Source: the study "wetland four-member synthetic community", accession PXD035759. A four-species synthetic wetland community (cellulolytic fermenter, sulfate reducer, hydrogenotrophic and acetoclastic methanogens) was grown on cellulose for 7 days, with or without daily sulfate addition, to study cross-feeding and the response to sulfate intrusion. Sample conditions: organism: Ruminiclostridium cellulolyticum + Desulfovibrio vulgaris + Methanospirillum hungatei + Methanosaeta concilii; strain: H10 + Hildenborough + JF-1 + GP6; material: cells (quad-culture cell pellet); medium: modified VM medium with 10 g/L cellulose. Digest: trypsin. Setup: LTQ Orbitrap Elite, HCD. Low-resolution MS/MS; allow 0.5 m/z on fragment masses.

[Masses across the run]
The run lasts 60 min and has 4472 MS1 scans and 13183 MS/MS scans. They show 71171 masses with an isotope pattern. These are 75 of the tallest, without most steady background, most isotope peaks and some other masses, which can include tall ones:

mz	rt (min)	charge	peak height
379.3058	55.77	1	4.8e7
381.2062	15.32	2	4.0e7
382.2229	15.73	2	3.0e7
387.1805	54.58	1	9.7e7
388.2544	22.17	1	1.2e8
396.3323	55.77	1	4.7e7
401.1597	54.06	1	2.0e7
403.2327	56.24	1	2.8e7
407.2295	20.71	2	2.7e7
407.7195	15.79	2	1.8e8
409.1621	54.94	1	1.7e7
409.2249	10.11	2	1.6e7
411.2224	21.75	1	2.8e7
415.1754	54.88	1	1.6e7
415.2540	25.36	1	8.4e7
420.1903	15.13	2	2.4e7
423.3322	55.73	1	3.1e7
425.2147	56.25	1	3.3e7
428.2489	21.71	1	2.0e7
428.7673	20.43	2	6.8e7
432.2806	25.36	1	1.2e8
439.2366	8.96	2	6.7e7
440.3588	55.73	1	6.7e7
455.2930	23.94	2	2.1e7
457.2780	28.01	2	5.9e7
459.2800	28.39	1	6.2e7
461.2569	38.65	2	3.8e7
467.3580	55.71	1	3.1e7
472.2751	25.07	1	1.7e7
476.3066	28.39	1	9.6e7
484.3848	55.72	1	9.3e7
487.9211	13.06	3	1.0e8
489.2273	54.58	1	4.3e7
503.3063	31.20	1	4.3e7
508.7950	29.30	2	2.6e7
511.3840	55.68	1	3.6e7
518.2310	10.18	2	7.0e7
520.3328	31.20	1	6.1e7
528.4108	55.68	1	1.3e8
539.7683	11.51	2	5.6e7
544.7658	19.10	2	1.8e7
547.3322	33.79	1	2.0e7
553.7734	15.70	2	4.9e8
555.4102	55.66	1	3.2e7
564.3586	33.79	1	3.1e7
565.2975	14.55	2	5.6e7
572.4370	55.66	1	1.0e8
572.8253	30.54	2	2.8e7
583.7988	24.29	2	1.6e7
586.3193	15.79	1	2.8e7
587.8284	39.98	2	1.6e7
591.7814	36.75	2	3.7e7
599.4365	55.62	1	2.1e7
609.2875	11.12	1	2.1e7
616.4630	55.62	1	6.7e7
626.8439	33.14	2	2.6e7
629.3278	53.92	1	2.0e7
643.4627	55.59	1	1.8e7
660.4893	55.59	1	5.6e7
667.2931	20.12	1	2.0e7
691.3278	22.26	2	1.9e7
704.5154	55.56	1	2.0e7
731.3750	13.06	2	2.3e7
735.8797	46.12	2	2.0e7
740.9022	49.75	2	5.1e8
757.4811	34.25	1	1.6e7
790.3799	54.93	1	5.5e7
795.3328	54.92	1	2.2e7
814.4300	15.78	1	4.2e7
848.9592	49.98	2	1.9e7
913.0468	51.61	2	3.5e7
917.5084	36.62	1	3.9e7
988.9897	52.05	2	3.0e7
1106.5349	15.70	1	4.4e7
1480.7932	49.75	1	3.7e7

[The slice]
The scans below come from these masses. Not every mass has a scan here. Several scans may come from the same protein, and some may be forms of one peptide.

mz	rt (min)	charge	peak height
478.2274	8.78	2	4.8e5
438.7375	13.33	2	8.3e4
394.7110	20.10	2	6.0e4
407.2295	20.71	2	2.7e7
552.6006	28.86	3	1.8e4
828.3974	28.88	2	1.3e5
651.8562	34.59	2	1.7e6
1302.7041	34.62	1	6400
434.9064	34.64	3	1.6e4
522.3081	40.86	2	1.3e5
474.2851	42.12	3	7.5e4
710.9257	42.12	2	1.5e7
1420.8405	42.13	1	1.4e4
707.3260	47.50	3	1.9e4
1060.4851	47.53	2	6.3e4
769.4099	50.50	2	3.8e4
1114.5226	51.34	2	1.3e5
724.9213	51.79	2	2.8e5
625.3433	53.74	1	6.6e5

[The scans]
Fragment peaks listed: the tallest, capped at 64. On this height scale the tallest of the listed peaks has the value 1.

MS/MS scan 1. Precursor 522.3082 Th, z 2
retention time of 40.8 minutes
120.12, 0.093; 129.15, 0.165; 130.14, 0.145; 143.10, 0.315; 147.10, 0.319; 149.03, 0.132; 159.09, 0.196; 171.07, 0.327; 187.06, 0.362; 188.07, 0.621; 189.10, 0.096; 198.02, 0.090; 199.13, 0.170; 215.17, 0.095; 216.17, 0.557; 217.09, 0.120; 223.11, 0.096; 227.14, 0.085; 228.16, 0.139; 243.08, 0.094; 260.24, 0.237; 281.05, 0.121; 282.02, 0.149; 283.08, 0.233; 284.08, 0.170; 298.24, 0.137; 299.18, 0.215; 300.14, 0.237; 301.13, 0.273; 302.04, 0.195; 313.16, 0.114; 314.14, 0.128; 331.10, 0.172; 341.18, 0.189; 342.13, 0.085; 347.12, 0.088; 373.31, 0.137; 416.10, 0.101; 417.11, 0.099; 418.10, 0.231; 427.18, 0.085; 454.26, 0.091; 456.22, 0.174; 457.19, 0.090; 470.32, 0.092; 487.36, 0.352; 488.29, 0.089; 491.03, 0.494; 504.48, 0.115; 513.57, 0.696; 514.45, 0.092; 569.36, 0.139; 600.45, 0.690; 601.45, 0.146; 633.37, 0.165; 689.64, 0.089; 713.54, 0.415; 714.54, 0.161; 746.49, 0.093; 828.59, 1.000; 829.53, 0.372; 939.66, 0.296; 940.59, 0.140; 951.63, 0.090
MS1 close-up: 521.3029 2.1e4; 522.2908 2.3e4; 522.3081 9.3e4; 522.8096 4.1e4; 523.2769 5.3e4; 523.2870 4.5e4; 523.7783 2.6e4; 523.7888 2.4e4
Explained peaks: 129.15: y1-H2O, 147.10: y1, 188.07: a2, 199.13: b2-NH3, 216.17: b2, 260.24: y2, 313.16: b3-H2O, 314.14: b3-NH3, 331.10: b3, 373.31: y3, 427.18: b4-NH3, 470.32: y4-NH3, 487.36: y4, 488.29: y4 isotope, 513.57: precursor-H2O 2+, 600.45: y5, 601.45: y5 isotope, 713.54: y6, 714.54: y6 isotope, 828.59: y7, 829.53: y7 isotope
Suggested sequence: NTDILNIIK [very high]
From: Peptidase M16 domain protein (Ccel_2447, B8I611)

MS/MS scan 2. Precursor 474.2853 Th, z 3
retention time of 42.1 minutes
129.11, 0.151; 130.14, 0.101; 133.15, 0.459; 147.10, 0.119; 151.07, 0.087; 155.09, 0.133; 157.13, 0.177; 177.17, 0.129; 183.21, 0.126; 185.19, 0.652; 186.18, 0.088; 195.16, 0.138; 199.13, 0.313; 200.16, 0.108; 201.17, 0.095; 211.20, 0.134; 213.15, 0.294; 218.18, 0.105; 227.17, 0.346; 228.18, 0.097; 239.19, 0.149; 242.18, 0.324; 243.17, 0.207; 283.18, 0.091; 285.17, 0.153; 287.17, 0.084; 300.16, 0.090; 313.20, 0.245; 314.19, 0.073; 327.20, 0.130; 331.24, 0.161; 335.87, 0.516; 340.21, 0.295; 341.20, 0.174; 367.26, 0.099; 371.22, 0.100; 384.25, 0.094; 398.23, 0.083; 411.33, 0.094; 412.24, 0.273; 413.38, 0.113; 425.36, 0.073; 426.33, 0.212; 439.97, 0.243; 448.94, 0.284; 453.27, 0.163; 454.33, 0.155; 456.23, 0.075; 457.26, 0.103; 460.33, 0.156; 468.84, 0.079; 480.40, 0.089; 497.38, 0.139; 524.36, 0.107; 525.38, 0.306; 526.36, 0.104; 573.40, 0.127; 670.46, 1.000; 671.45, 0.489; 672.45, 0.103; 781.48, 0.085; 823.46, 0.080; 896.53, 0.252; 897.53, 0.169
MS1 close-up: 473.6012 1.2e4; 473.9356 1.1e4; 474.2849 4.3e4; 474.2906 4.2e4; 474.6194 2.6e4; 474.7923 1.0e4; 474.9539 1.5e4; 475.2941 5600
Explained peaks: 129.11: y1-H2O, 147.10: y1, 185.19: a2, 195.16: b2-H2O, 199.13: b4 2+, 213.15: b2, 218.18: y2, 287.17: y5 2+, 313.20: y3-H2O, 331.24: y3, 335.87: y6 2+, 367.26: b8-H2O 2+, 426.33: a5, 448.94: y8 2+, 460.33: y4, 497.38: a6, 525.38: b6, 526.36: b6 isotope, 573.40: y5, 670.46: y6, 671.45: y6 isotope, 896.53: y8, 897.53: y8 isotope
Suggested sequence: LVLAGAPEPLEIAK [very high]
From: Peptidase M16 domain protein (Ccel_2447, B8I611)

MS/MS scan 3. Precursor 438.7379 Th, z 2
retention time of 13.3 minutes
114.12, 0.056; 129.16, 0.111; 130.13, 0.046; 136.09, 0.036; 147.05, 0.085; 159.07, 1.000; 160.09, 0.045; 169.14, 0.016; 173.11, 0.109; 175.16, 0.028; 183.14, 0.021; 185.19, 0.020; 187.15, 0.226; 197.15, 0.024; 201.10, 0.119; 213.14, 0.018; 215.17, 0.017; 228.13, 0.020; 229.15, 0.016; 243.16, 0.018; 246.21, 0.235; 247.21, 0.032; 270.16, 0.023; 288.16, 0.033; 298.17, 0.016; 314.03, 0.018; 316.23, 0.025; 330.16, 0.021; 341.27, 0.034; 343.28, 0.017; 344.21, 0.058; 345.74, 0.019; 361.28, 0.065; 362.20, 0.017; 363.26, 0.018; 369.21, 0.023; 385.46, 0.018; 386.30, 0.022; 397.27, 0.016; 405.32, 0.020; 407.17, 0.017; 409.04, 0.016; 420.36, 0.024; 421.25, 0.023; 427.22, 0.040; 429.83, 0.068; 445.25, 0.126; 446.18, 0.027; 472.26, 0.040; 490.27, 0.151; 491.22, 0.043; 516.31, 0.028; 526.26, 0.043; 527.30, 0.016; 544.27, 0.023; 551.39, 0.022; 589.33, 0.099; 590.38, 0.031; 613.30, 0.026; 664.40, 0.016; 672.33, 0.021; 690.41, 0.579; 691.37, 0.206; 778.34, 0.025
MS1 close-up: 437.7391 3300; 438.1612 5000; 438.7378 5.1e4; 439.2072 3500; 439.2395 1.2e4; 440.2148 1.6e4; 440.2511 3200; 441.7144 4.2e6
Explained peaks: 129.16: y1-H2O, 147.05: y1, 159.07: a2, 187.15: b2, 246.21: y2, 270.16: b3-H2O, 288.16: b3, 344.21: y3-NH3, 361.28: y3, 362.20: y3 isotope, 369.21: b4-H2O, 429.83: precursor-H2O 2+, 472.26: y4-H2O, 490.27: y4, 491.22: y4 isotope, 516.31: b5, 589.33: y5, 590.38: y5 isotope, 613.30: b6-H2O, 672.33: y6-H2O, 690.41: y6, 691.37: y6 isotope
Suggested sequence: SVTVQ(deam)DVK [very high]
From: Peptidase M16 domain protein (Ccel_2447, B8I611)

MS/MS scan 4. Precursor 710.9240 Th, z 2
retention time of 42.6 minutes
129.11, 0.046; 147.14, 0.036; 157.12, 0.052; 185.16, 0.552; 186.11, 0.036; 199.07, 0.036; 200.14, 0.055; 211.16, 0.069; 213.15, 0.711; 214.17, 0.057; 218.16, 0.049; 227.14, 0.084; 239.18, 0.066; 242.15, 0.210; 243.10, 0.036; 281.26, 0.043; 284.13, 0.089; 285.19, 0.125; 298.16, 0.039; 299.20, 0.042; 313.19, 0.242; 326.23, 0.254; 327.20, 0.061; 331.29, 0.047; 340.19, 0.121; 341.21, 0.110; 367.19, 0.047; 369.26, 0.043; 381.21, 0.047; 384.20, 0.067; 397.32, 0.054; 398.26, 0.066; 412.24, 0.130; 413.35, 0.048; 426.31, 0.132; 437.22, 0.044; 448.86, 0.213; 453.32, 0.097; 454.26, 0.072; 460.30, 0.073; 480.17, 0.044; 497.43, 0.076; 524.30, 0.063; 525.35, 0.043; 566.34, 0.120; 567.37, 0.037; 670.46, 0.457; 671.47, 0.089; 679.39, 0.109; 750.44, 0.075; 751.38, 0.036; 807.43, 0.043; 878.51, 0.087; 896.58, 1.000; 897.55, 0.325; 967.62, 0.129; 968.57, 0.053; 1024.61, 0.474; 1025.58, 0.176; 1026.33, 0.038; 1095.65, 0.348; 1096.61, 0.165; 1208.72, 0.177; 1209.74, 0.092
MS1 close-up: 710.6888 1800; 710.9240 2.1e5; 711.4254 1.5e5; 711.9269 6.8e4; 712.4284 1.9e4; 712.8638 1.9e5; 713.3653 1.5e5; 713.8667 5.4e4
The same neutral mass as scan 2, at another charge. The peaks in common include scan 2's b6, y1, y2, y3, y4, y6, y8 and y8 2+.
Explained peaks: 129.11: y1-H2O, 147.14: y1, 185.16: a2, 200.14: y2-H2O, 213.15: b2, 218.16: y2, 313.19: y3-H2O, 326.23: b3, 331.29: y3, 369.26: a4, 397.32: b4, 426.31: a5, 448.86: y8 2+, 460.30: y4, 497.43: a6, 525.35: b6, 670.46: y6, 671.47: y6 isotope, 878.51: y8-H2O, 896.58: y8, 897.55: y8 isotope, 967.62: y9, 968.57: y9 isotope, 1024.61: y10, 1025.58: y10 isotope, 1095.65: y11, 1096.61: y11 isotope, 1208.72: y12, 1209.74: y12 isotope
Suggested sequence: LVLAGAPEPLEIAK [very high]
From: Peptidase M16 domain protein (Ccel_2447, B8I611)

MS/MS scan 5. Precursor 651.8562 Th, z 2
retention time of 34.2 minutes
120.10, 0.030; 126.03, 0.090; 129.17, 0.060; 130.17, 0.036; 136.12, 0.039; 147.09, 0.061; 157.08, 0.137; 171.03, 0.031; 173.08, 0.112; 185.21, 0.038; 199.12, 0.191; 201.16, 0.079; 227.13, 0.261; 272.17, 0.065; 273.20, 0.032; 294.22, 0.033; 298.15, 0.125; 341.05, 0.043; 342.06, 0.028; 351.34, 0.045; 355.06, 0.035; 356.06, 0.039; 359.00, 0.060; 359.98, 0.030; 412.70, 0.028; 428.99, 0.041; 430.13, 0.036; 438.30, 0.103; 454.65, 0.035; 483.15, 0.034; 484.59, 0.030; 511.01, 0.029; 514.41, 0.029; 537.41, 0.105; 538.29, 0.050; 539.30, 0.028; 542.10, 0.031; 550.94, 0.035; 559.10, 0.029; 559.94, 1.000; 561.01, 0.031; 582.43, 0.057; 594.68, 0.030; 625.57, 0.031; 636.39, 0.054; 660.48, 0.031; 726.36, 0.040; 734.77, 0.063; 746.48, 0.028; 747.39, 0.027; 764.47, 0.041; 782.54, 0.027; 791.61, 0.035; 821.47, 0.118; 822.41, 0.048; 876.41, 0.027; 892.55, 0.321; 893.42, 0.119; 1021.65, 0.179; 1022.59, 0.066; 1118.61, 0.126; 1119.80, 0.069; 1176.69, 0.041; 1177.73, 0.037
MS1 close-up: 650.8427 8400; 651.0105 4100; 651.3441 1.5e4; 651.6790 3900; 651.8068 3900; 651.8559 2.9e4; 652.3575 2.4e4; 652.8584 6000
Explained peaks: 120.10: imm(F), 129.17: y1-H2O, 147.09: y1, 157.08: a2, 185.21: b2, 294.22: y2, 351.34: y3, 438.30: y4, 537.41: y5, 538.29: y5 isotope, 539.30: b6, 559.94: y11 2+, 636.39: y6, 746.48: y7-H2O, 764.47: y7, 821.47: y8, 822.41: y8 isotope, 892.55: y9, 893.42: y9 isotope, 1021.65: y10, 1022.59: y10 isotope, 1118.61: y11, 1119.80: y11 isotope
Suggested sequence: ALPEAGQVVSGFK [very high]
From: Peptidase M16 domain protein (Ccel_2447, B8I611)

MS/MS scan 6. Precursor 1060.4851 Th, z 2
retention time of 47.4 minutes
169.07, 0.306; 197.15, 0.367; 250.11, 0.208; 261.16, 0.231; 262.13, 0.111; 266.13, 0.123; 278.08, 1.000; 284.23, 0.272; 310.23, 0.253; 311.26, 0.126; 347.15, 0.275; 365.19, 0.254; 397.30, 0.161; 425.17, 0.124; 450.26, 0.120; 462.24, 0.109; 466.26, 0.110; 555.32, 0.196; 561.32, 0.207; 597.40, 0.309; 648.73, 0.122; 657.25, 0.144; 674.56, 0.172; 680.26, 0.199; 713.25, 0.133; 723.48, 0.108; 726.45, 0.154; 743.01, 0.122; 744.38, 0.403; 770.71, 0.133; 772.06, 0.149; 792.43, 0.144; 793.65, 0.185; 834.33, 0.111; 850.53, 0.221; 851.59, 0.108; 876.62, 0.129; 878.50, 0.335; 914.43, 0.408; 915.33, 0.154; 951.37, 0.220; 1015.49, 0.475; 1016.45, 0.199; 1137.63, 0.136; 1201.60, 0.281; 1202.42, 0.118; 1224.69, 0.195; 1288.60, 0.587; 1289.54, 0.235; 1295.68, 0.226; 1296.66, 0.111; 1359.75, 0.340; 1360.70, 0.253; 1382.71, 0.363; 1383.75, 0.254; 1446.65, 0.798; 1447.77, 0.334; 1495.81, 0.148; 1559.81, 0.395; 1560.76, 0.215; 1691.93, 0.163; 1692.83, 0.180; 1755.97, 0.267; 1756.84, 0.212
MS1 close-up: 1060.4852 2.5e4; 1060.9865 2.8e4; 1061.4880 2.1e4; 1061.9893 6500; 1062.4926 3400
Explained peaks: 250.11: a2, 261.16: b2-NH3, 278.08: b2, 347.15: b3-H2O, 365.19: b3, 425.17: y3, 462.24: b4, 561.32: b5, 597.40: y5, 657.25: b6-NH3, 674.56: b6, 744.38: y6, 878.50: y16 2+, 914.43: y8, 915.33: y8 isotope, 1015.49: y9, 1016.45: y9 isotope, 1201.60: y10, 1202.42: y10 isotope, 1288.60: y11, 1289.54: y11 isotope, 1359.75: y12, 1360.70: y12 isotope, 1446.65: y13, 1447.77: y13 isotope, 1495.81: a14, 1559.81: y14, 1560.76: y14 isotope, 1755.97: y16, 1756.84: y16 isotope
Suggested sequence: NYSPVLSASWTGIM(ox)GDYDK [very high]
From: Peptidase M16 domain protein (Ccel_2447, B8I611)

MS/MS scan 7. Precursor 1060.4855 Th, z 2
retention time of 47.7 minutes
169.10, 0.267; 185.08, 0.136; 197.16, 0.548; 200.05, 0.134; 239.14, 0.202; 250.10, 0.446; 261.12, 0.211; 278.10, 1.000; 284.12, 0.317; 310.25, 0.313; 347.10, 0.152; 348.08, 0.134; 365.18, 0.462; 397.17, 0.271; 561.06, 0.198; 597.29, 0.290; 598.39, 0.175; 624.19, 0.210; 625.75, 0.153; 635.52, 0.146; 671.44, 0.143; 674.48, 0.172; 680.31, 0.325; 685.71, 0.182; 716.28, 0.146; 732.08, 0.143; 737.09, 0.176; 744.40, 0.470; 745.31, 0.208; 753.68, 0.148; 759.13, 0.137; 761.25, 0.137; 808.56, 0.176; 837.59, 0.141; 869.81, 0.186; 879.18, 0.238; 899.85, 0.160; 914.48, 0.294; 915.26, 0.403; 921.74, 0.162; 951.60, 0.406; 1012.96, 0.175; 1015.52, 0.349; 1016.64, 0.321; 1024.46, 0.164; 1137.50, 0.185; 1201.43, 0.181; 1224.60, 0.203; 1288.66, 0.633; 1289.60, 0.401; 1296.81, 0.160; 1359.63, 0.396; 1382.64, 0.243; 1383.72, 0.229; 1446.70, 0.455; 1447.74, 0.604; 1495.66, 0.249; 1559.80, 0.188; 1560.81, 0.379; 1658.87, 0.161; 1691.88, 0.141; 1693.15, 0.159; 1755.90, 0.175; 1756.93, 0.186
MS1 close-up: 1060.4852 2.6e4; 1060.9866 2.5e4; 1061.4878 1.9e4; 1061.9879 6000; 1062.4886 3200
The same precursor as scan 6 and at about the same time. Recurring here: scan 6's y6, y8, y9, y11, y12, y13, y14 and y16.
Explained peaks: 250.10: a2, 261.12: b2-NH3, 278.10: b2, 347.10: b3-H2O, 365.18: b3, 597.29: y5, 671.44: y12-H2O 2+, 674.48: b6, 680.31: y12 2+, 744.40: y6, 745.31: y6 isotope, 914.48: y8, 1015.52: y9, 1288.66: y11, 1289.60: y11 isotope, 1359.63: y12, 1446.70: y13, 1559.80: y14, 1658.87: y15, 1755.90: y16, 1756.93: y16 isotope
Suggested sequence: NYSPVLSASWTGIM(ox)GDYDK [very high]
From: Peptidase M16 domain protein (Ccel_2447, B8I611)

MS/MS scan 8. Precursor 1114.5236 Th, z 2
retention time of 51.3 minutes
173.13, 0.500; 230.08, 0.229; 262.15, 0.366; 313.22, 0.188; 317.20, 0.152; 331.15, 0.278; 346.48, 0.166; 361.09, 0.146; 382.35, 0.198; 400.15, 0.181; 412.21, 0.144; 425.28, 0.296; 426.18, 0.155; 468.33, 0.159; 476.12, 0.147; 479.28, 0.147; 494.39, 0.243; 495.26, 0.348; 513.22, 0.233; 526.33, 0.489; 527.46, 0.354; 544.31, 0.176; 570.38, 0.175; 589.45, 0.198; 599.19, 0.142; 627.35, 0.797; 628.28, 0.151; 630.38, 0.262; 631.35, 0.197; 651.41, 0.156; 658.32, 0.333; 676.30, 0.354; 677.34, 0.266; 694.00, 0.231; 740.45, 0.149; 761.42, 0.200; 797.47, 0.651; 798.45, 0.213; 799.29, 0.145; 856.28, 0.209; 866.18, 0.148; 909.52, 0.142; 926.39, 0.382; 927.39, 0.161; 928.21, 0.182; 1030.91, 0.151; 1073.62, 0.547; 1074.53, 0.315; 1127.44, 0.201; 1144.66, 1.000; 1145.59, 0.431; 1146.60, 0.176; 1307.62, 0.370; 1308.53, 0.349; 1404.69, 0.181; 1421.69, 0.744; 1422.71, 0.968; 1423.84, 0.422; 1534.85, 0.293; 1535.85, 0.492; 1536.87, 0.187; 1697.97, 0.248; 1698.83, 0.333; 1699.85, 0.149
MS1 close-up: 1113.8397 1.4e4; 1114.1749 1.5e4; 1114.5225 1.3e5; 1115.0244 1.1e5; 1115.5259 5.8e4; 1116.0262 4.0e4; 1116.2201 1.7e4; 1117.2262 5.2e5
Explained peaks: 173.13: a2, 262.15: y2, 412.21: b5-H2O, 425.28: y3, 513.22: b6-H2O, 526.33: y4, 627.35: y5, 628.28: y5 isotope, 676.30: b7-H2O, 740.45: y6, 797.47: y7, 798.45: y7 isotope, 909.52: y8-NH3, 926.39: y8, 927.39: y8 isotope, 1073.62: y9, 1074.53: y9 isotope, 1144.66: y10, 1145.59: y10 isotope, 1307.62: y11, 1308.53: y11 isotope, 1404.69: y12-NH3, 1421.69: y12, 1534.85: y13, 1697.97: y14
Suggested sequence: SLDGGTYINYAFEGLTTYDK [very high]
From: Extracellular solute-binding protein family 5 (Ccel_0044, B8I3V5)

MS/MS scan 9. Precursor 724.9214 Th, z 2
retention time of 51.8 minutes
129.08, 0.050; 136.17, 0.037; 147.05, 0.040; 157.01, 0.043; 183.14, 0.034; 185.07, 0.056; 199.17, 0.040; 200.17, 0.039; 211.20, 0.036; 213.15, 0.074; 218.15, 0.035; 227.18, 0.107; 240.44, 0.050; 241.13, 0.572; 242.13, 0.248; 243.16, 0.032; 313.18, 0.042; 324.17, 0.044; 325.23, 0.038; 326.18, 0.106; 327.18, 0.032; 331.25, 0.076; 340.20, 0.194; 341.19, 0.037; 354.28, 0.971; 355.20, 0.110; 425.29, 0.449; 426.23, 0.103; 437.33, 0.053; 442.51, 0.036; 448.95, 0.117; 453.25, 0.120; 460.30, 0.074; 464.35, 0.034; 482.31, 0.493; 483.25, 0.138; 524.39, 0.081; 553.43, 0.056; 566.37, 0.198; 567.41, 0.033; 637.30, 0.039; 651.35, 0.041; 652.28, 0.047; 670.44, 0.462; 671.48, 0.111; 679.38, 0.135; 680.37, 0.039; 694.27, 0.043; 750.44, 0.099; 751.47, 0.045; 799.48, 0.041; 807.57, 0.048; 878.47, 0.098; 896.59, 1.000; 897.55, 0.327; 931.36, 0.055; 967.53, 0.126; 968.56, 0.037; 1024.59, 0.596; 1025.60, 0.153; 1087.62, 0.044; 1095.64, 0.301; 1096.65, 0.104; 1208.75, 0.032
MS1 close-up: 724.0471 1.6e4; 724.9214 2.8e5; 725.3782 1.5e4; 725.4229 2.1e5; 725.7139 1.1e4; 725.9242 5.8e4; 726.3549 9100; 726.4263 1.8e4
Compared with scan 2, the neutral mass is about 27.99 Da heavier. The peaks in common include that scan's y1, y2, y3, y4, y6, y8 and y8 2+. Shifted by that mass: that scan's b2 to 241.13, b6 to 553.43.
Explained peaks: 129.08: y1-H2O, 147.05: y1, 213.15: a2, 218.15: y2, 241.13: b2, 313.18: y3-H2O, 326.18: a3, 331.25: y3, 354.28: b3, 355.20: b3 isotope, 425.29: b4, 426.23: b4 isotope, 448.95: y8 2+, 460.30: y4, 464.35: b5-H2O, 482.31: b5, 483.25: b5 isotope, 553.43: b6, 670.44: y6, 671.48: y6 isotope, 799.48: y7, 878.47: y8-H2O, 896.59: y8, 897.55: y8 isotope, 967.53: y9, 968.56: y9 isotope, 1024.59: y10, 1025.60: y10 isotope, 1095.64: y11, 1096.65: y11 isotope, 1208.75: y12
Suggested sequence: (fo)-LVLAGAPEPLEIAK [high]
From: Peptidase M16 domain protein (Ccel_2447, B8I611)

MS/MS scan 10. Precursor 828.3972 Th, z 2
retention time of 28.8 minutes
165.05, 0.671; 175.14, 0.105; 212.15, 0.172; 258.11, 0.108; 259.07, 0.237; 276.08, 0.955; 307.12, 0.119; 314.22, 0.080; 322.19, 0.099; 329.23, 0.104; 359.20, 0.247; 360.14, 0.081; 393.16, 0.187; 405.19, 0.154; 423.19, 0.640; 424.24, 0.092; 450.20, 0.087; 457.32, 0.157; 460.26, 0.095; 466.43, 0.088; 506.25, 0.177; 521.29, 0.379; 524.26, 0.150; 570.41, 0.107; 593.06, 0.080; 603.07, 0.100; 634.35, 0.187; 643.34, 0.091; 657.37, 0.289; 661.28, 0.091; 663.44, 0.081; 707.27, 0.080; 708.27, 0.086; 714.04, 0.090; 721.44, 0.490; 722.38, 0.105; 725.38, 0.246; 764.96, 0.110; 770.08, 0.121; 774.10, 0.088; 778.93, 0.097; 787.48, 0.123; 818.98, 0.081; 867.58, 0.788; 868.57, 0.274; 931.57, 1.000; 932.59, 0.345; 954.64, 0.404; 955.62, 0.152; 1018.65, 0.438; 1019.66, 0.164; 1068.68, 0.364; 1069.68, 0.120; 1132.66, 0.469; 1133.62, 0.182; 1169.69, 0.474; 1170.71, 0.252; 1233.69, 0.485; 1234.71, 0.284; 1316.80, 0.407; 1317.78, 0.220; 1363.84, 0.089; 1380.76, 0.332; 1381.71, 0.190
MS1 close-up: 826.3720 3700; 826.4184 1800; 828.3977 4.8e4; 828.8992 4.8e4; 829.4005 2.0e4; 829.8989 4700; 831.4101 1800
Explained peaks: 175.14: y1, 258.11: b2-H2O, 259.07: b2-NH3, 276.08: b2, 322.19: y2, 393.16: y3, 405.19: b3-H2O, 423.19: b3, 424.24: b3 isotope, 466.43: y8 2+, 506.25: b4-H2O, 521.29: y4, 524.26: b4, 634.35: y5, 707.27: b6-H2O, 708.27: b6-NH3, 721.44: y6, 722.38: y6 isotope, 725.38: b6, 931.57: y8, 932.59: y8 isotope, 1018.65: y9, 1019.66: y9 isotope, 1132.66: y10, 1133.62: y10 isotope, 1233.69: y11, 1234.71: y11 isotope, 1380.76: y12, 1381.71: y12 isotope
Suggested sequence: M(ox)QFTNSPISIQAM(ox)R [very high]
From: Peptidase M16 domain protein (Ccel_2447, B8I611)

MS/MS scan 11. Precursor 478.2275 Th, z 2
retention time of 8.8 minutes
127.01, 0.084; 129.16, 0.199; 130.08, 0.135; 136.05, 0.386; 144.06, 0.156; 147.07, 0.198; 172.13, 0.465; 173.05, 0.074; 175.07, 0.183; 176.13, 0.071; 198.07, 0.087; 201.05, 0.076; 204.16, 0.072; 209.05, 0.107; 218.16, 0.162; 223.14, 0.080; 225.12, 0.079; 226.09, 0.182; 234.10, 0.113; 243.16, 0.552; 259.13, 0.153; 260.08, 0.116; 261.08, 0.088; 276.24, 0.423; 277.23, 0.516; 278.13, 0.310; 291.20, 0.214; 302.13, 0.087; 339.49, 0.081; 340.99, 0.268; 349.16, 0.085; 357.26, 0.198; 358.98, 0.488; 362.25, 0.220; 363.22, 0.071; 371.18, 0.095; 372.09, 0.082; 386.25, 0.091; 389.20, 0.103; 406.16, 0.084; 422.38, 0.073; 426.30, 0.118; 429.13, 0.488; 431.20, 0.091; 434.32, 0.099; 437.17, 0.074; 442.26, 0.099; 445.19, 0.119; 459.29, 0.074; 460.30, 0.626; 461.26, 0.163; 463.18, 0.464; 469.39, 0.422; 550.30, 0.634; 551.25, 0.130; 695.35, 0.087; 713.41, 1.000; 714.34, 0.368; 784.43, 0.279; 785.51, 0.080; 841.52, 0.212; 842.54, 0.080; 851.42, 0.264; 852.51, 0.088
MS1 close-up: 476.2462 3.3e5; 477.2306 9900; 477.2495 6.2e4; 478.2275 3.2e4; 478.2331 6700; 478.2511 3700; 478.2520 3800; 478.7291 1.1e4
Explained peaks: 129.16: y1-H2O, 136.05: imm(Y), 144.06: a2, 147.07: y1, 172.13: b2, 225.12: b3-H2O, 226.09: b3-NH3, 234.10: y2, 243.16: b3, 291.20: y3, 357.26: y7 2+, 362.25: y4, 363.22: y4 isotope, 389.20: b4-NH3, 406.16: b4, 463.18: y5, 469.39: precursor-H2O 2+, 550.30: y6, 551.25: y6 isotope, 695.35: y7-H2O, 713.41: y7, 714.34: y7 isotope, 784.43: y8, 785.51: y8 isotope, 841.52: y9, 842.54: y9 isotope
Suggested sequence: NGAYSTAGSK [very high]
From: Peptidase M16 domain protein (Ccel_2447, B8I611)

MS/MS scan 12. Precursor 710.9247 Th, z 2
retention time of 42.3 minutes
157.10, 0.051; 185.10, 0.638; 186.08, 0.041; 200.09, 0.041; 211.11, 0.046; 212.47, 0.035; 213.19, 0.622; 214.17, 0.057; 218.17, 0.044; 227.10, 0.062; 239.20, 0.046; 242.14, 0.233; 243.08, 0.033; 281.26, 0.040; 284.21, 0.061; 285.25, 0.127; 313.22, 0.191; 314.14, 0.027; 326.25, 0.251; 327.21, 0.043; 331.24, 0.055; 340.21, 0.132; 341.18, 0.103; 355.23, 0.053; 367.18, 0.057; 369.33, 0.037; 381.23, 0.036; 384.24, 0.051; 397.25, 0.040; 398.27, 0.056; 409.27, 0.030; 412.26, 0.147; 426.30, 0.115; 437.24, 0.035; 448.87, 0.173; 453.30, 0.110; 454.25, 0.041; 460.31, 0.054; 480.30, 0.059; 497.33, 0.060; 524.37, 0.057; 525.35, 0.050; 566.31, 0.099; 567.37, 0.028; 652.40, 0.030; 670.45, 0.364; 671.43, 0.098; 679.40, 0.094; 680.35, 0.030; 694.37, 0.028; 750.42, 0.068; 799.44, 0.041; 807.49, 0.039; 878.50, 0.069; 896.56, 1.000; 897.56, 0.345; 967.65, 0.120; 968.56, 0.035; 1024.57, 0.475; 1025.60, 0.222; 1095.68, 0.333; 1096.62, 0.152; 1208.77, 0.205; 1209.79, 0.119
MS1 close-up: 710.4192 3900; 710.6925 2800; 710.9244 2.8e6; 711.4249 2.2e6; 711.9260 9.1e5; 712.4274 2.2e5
The same neutral mass as scan 2, in a different charge state and at about the same time. The peaks in common include that scan's b2, b6, y2, y3, y4, y6, y8 and y8 2+.
Explained peaks: 185.10: a2, 200.09: y2-H2O, 213.19: b2, 218.17: y2, 313.22: y3-H2O, 326.25: b3, 331.24: y3, 369.33: a4, 397.25: b4, 426.30: a5, 448.87: y8 2+, 460.31: y4, 497.33: a6, 525.35: b6, 652.40: y6-H2O, 670.45: y6, 671.43: y6 isotope, 799.44: y7, 878.50: y8-H2O, 896.56: y8, 897.56: y8 isotope, 967.65: y9, 968.56: y9 isotope, 1024.57: y10, 1025.60: y10 isotope, 1095.68: y11, 1096.62: y11 isotope, 1208.77: y12, 1209.79: y12 isotope
Suggested sequence: LVLAGAPEPLEIAK [very high]
From: Peptidase M16 domain protein (Ccel_2447, B8I611)

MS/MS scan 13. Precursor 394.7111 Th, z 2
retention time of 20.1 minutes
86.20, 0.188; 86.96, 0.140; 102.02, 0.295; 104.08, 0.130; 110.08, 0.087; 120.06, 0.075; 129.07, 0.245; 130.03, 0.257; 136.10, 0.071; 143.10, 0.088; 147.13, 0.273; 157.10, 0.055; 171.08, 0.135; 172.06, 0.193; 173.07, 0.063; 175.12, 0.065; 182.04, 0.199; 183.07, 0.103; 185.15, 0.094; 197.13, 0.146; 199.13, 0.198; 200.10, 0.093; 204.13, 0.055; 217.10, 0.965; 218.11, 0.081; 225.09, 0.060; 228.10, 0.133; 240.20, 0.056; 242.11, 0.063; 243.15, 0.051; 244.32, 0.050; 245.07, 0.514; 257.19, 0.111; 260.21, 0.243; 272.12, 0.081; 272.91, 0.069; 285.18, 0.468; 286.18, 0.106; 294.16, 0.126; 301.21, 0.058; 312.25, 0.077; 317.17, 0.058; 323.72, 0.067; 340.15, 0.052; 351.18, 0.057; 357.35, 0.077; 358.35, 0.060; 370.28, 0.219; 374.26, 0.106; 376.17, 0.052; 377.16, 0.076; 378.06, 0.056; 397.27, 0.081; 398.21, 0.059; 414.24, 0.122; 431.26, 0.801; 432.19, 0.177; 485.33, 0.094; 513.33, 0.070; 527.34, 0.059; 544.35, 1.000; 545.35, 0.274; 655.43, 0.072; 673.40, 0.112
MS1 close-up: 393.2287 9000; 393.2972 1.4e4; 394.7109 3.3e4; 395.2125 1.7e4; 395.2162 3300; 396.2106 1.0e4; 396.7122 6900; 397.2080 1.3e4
Explained peaks: 86.20: imm(L/I), 129.07: y1-H2O, 147.13: y1, 217.10: a2, 242.11: y2-H2O, 245.07: b2, 260.21: y2, 340.15: b3-H2O, 374.26: y3, 397.27: b4-H2O, 414.24: y4-NH3, 431.26: y4, 432.19: y4 isotope, 527.34: y5-NH3, 544.35: y5, 545.35: y5 isotope, 655.43: y6-H2O, 673.40: y6
Suggested sequence: DELGNLK [very high]
From: Peptidase M16 domain protein (Ccel_2447, B8I611)

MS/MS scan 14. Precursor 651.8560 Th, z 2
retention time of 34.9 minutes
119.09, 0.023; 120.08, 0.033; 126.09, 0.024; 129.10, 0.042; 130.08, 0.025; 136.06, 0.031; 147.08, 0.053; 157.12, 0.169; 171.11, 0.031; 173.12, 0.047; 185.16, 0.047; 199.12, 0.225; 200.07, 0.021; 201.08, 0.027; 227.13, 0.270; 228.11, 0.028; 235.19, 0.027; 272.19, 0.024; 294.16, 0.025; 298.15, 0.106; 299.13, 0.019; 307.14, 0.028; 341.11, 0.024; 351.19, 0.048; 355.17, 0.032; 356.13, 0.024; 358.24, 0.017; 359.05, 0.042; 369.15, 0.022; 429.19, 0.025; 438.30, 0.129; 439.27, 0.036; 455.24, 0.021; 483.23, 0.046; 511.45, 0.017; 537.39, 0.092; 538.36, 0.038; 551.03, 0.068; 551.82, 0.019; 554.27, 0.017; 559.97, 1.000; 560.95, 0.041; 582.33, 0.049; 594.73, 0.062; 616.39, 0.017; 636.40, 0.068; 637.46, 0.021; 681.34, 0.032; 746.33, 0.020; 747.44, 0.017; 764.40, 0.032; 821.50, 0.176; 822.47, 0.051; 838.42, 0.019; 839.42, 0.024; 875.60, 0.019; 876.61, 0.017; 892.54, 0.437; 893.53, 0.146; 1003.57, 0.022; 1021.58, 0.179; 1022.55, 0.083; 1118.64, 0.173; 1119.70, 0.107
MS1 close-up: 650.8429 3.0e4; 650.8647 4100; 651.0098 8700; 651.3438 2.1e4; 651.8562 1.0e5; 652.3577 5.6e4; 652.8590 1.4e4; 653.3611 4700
The same precursor as scan 5. Shared peaks include that scan's y5, y6, y7, y8, y9, y10, y11 and y11 2+.
Explained peaks: 120.08: imm(F), 129.10: y1-H2O, 147.08: y1, 157.12: a2, 185.16: b2, 294.16: y2, 351.19: y3, 438.30: y4, 439.27: y4 isotope, 537.39: y5, 538.36: y5 isotope, 559.97: y11 2+, 636.40: y6, 637.46: y6 isotope, 764.40: y7, 821.50: y8, 822.47: y8 isotope, 892.54: y9, 893.53: y9 isotope, 1003.57: y10-H2O, 1021.58: y10, 1022.55: y10 isotope, 1118.64: y11, 1119.70: y11 isotope
Suggested sequence: ALPEAGQVVSGFK [very high]
From: Peptidase M16 domain protein (Ccel_2447, B8I611)

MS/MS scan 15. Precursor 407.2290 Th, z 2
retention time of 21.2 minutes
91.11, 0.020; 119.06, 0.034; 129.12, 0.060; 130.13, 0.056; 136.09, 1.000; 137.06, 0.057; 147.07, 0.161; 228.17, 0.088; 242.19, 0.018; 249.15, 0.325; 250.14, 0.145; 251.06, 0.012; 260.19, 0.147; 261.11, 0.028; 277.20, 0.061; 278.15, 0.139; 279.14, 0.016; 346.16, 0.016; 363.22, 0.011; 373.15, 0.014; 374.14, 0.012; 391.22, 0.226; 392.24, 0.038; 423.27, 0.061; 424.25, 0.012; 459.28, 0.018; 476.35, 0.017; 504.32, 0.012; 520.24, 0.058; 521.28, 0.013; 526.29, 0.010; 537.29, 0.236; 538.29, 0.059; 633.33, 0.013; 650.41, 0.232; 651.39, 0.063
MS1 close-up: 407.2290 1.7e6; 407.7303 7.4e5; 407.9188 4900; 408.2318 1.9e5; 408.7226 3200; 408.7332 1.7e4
Explained peaks: 129.12: y1-H2O, 136.09: imm(Y), 147.07: y1, 249.15: b2, 260.19: y2, 391.22: b4, 392.24: b4 isotope, 423.27: y3, 424.25: y3 isotope, 537.29: b5-NH3, 538.29: b5-NH3 isotope
Suggested sequence: TFAAYLK [moderate]
From: ISDvu5, transposase (DVU_2017, Q72AH7, Nitratidesulfovibrio vulgaris), if the peptide is right

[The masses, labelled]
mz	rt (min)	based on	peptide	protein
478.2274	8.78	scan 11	NGAYSTAGSK	Peptidase M16 domain protein (B8I611)
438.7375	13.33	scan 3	SVTVQ(deam)DVK	Peptidase M16 domain protein (B8I611)
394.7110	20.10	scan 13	DELGNLK	Peptidase M16 domain protein (B8I611)
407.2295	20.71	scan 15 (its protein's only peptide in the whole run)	TFAAYLK (uncertain)	ISDvu5, transposase (Q72AH7), if the peptide is right (rests on one peptide)
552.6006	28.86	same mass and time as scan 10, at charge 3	M(ox)QFTNSPISIQAM(ox)R	Peptidase M16 domain protein (B8I611)
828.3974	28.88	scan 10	M(ox)QFTNSPISIQAM(ox)R	Peptidase M16 domain protein (B8I611)
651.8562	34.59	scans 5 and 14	ALPEAGQVVSGFK	Peptidase M16 domain protein (B8I611)
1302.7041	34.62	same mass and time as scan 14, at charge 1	ALPEAGQVVSGFK	Peptidase M16 domain protein (B8I611)
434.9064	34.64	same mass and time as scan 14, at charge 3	ALPEAGQVVSGFK	Peptidase M16 domain protein (B8I611)
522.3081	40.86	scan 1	NTDILNIIK	Peptidase M16 domain protein (B8I611)
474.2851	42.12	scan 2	LVLAGAPEPLEIAK	Peptidase M16 domain protein (B8I611)
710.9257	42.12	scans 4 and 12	LVLAGAPEPLEIAK	Peptidase M16 domain protein (B8I611)
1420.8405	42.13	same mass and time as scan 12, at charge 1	LVLAGAPEPLEIAK	Peptidase M16 domain protein (B8I611)
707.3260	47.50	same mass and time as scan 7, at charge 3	NYSPVLSASWTGIM(ox)GDYDK	Peptidase M16 domain protein (B8I611)
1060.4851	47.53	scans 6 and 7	NYSPVLSASWTGIM(ox)GDYDK	Peptidase M16 domain protein (B8I611)
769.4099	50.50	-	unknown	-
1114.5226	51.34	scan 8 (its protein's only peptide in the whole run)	SLDGGTYINYAFEGLTTYDK	Extracellular solute-binding protein family 5 (B8I3V5) (rests on one peptide)
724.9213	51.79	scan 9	(fo)-LVLAGAPEPLEIAK	Peptidase M16 domain protein (B8I611)
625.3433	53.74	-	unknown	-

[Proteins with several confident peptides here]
- Scans 1, 2, 3, 4, 5, 6, 7, 9, 10, 11, 12, 13 and 14: 8 peptides of Peptidase M16 domain protein (Ccel_2447, B8I611). These scans cover residues 34-46, 625-631, 652-670, 687-695, 703-716, 958-965, 977-986 and 1022-1035 of its 1137 residues.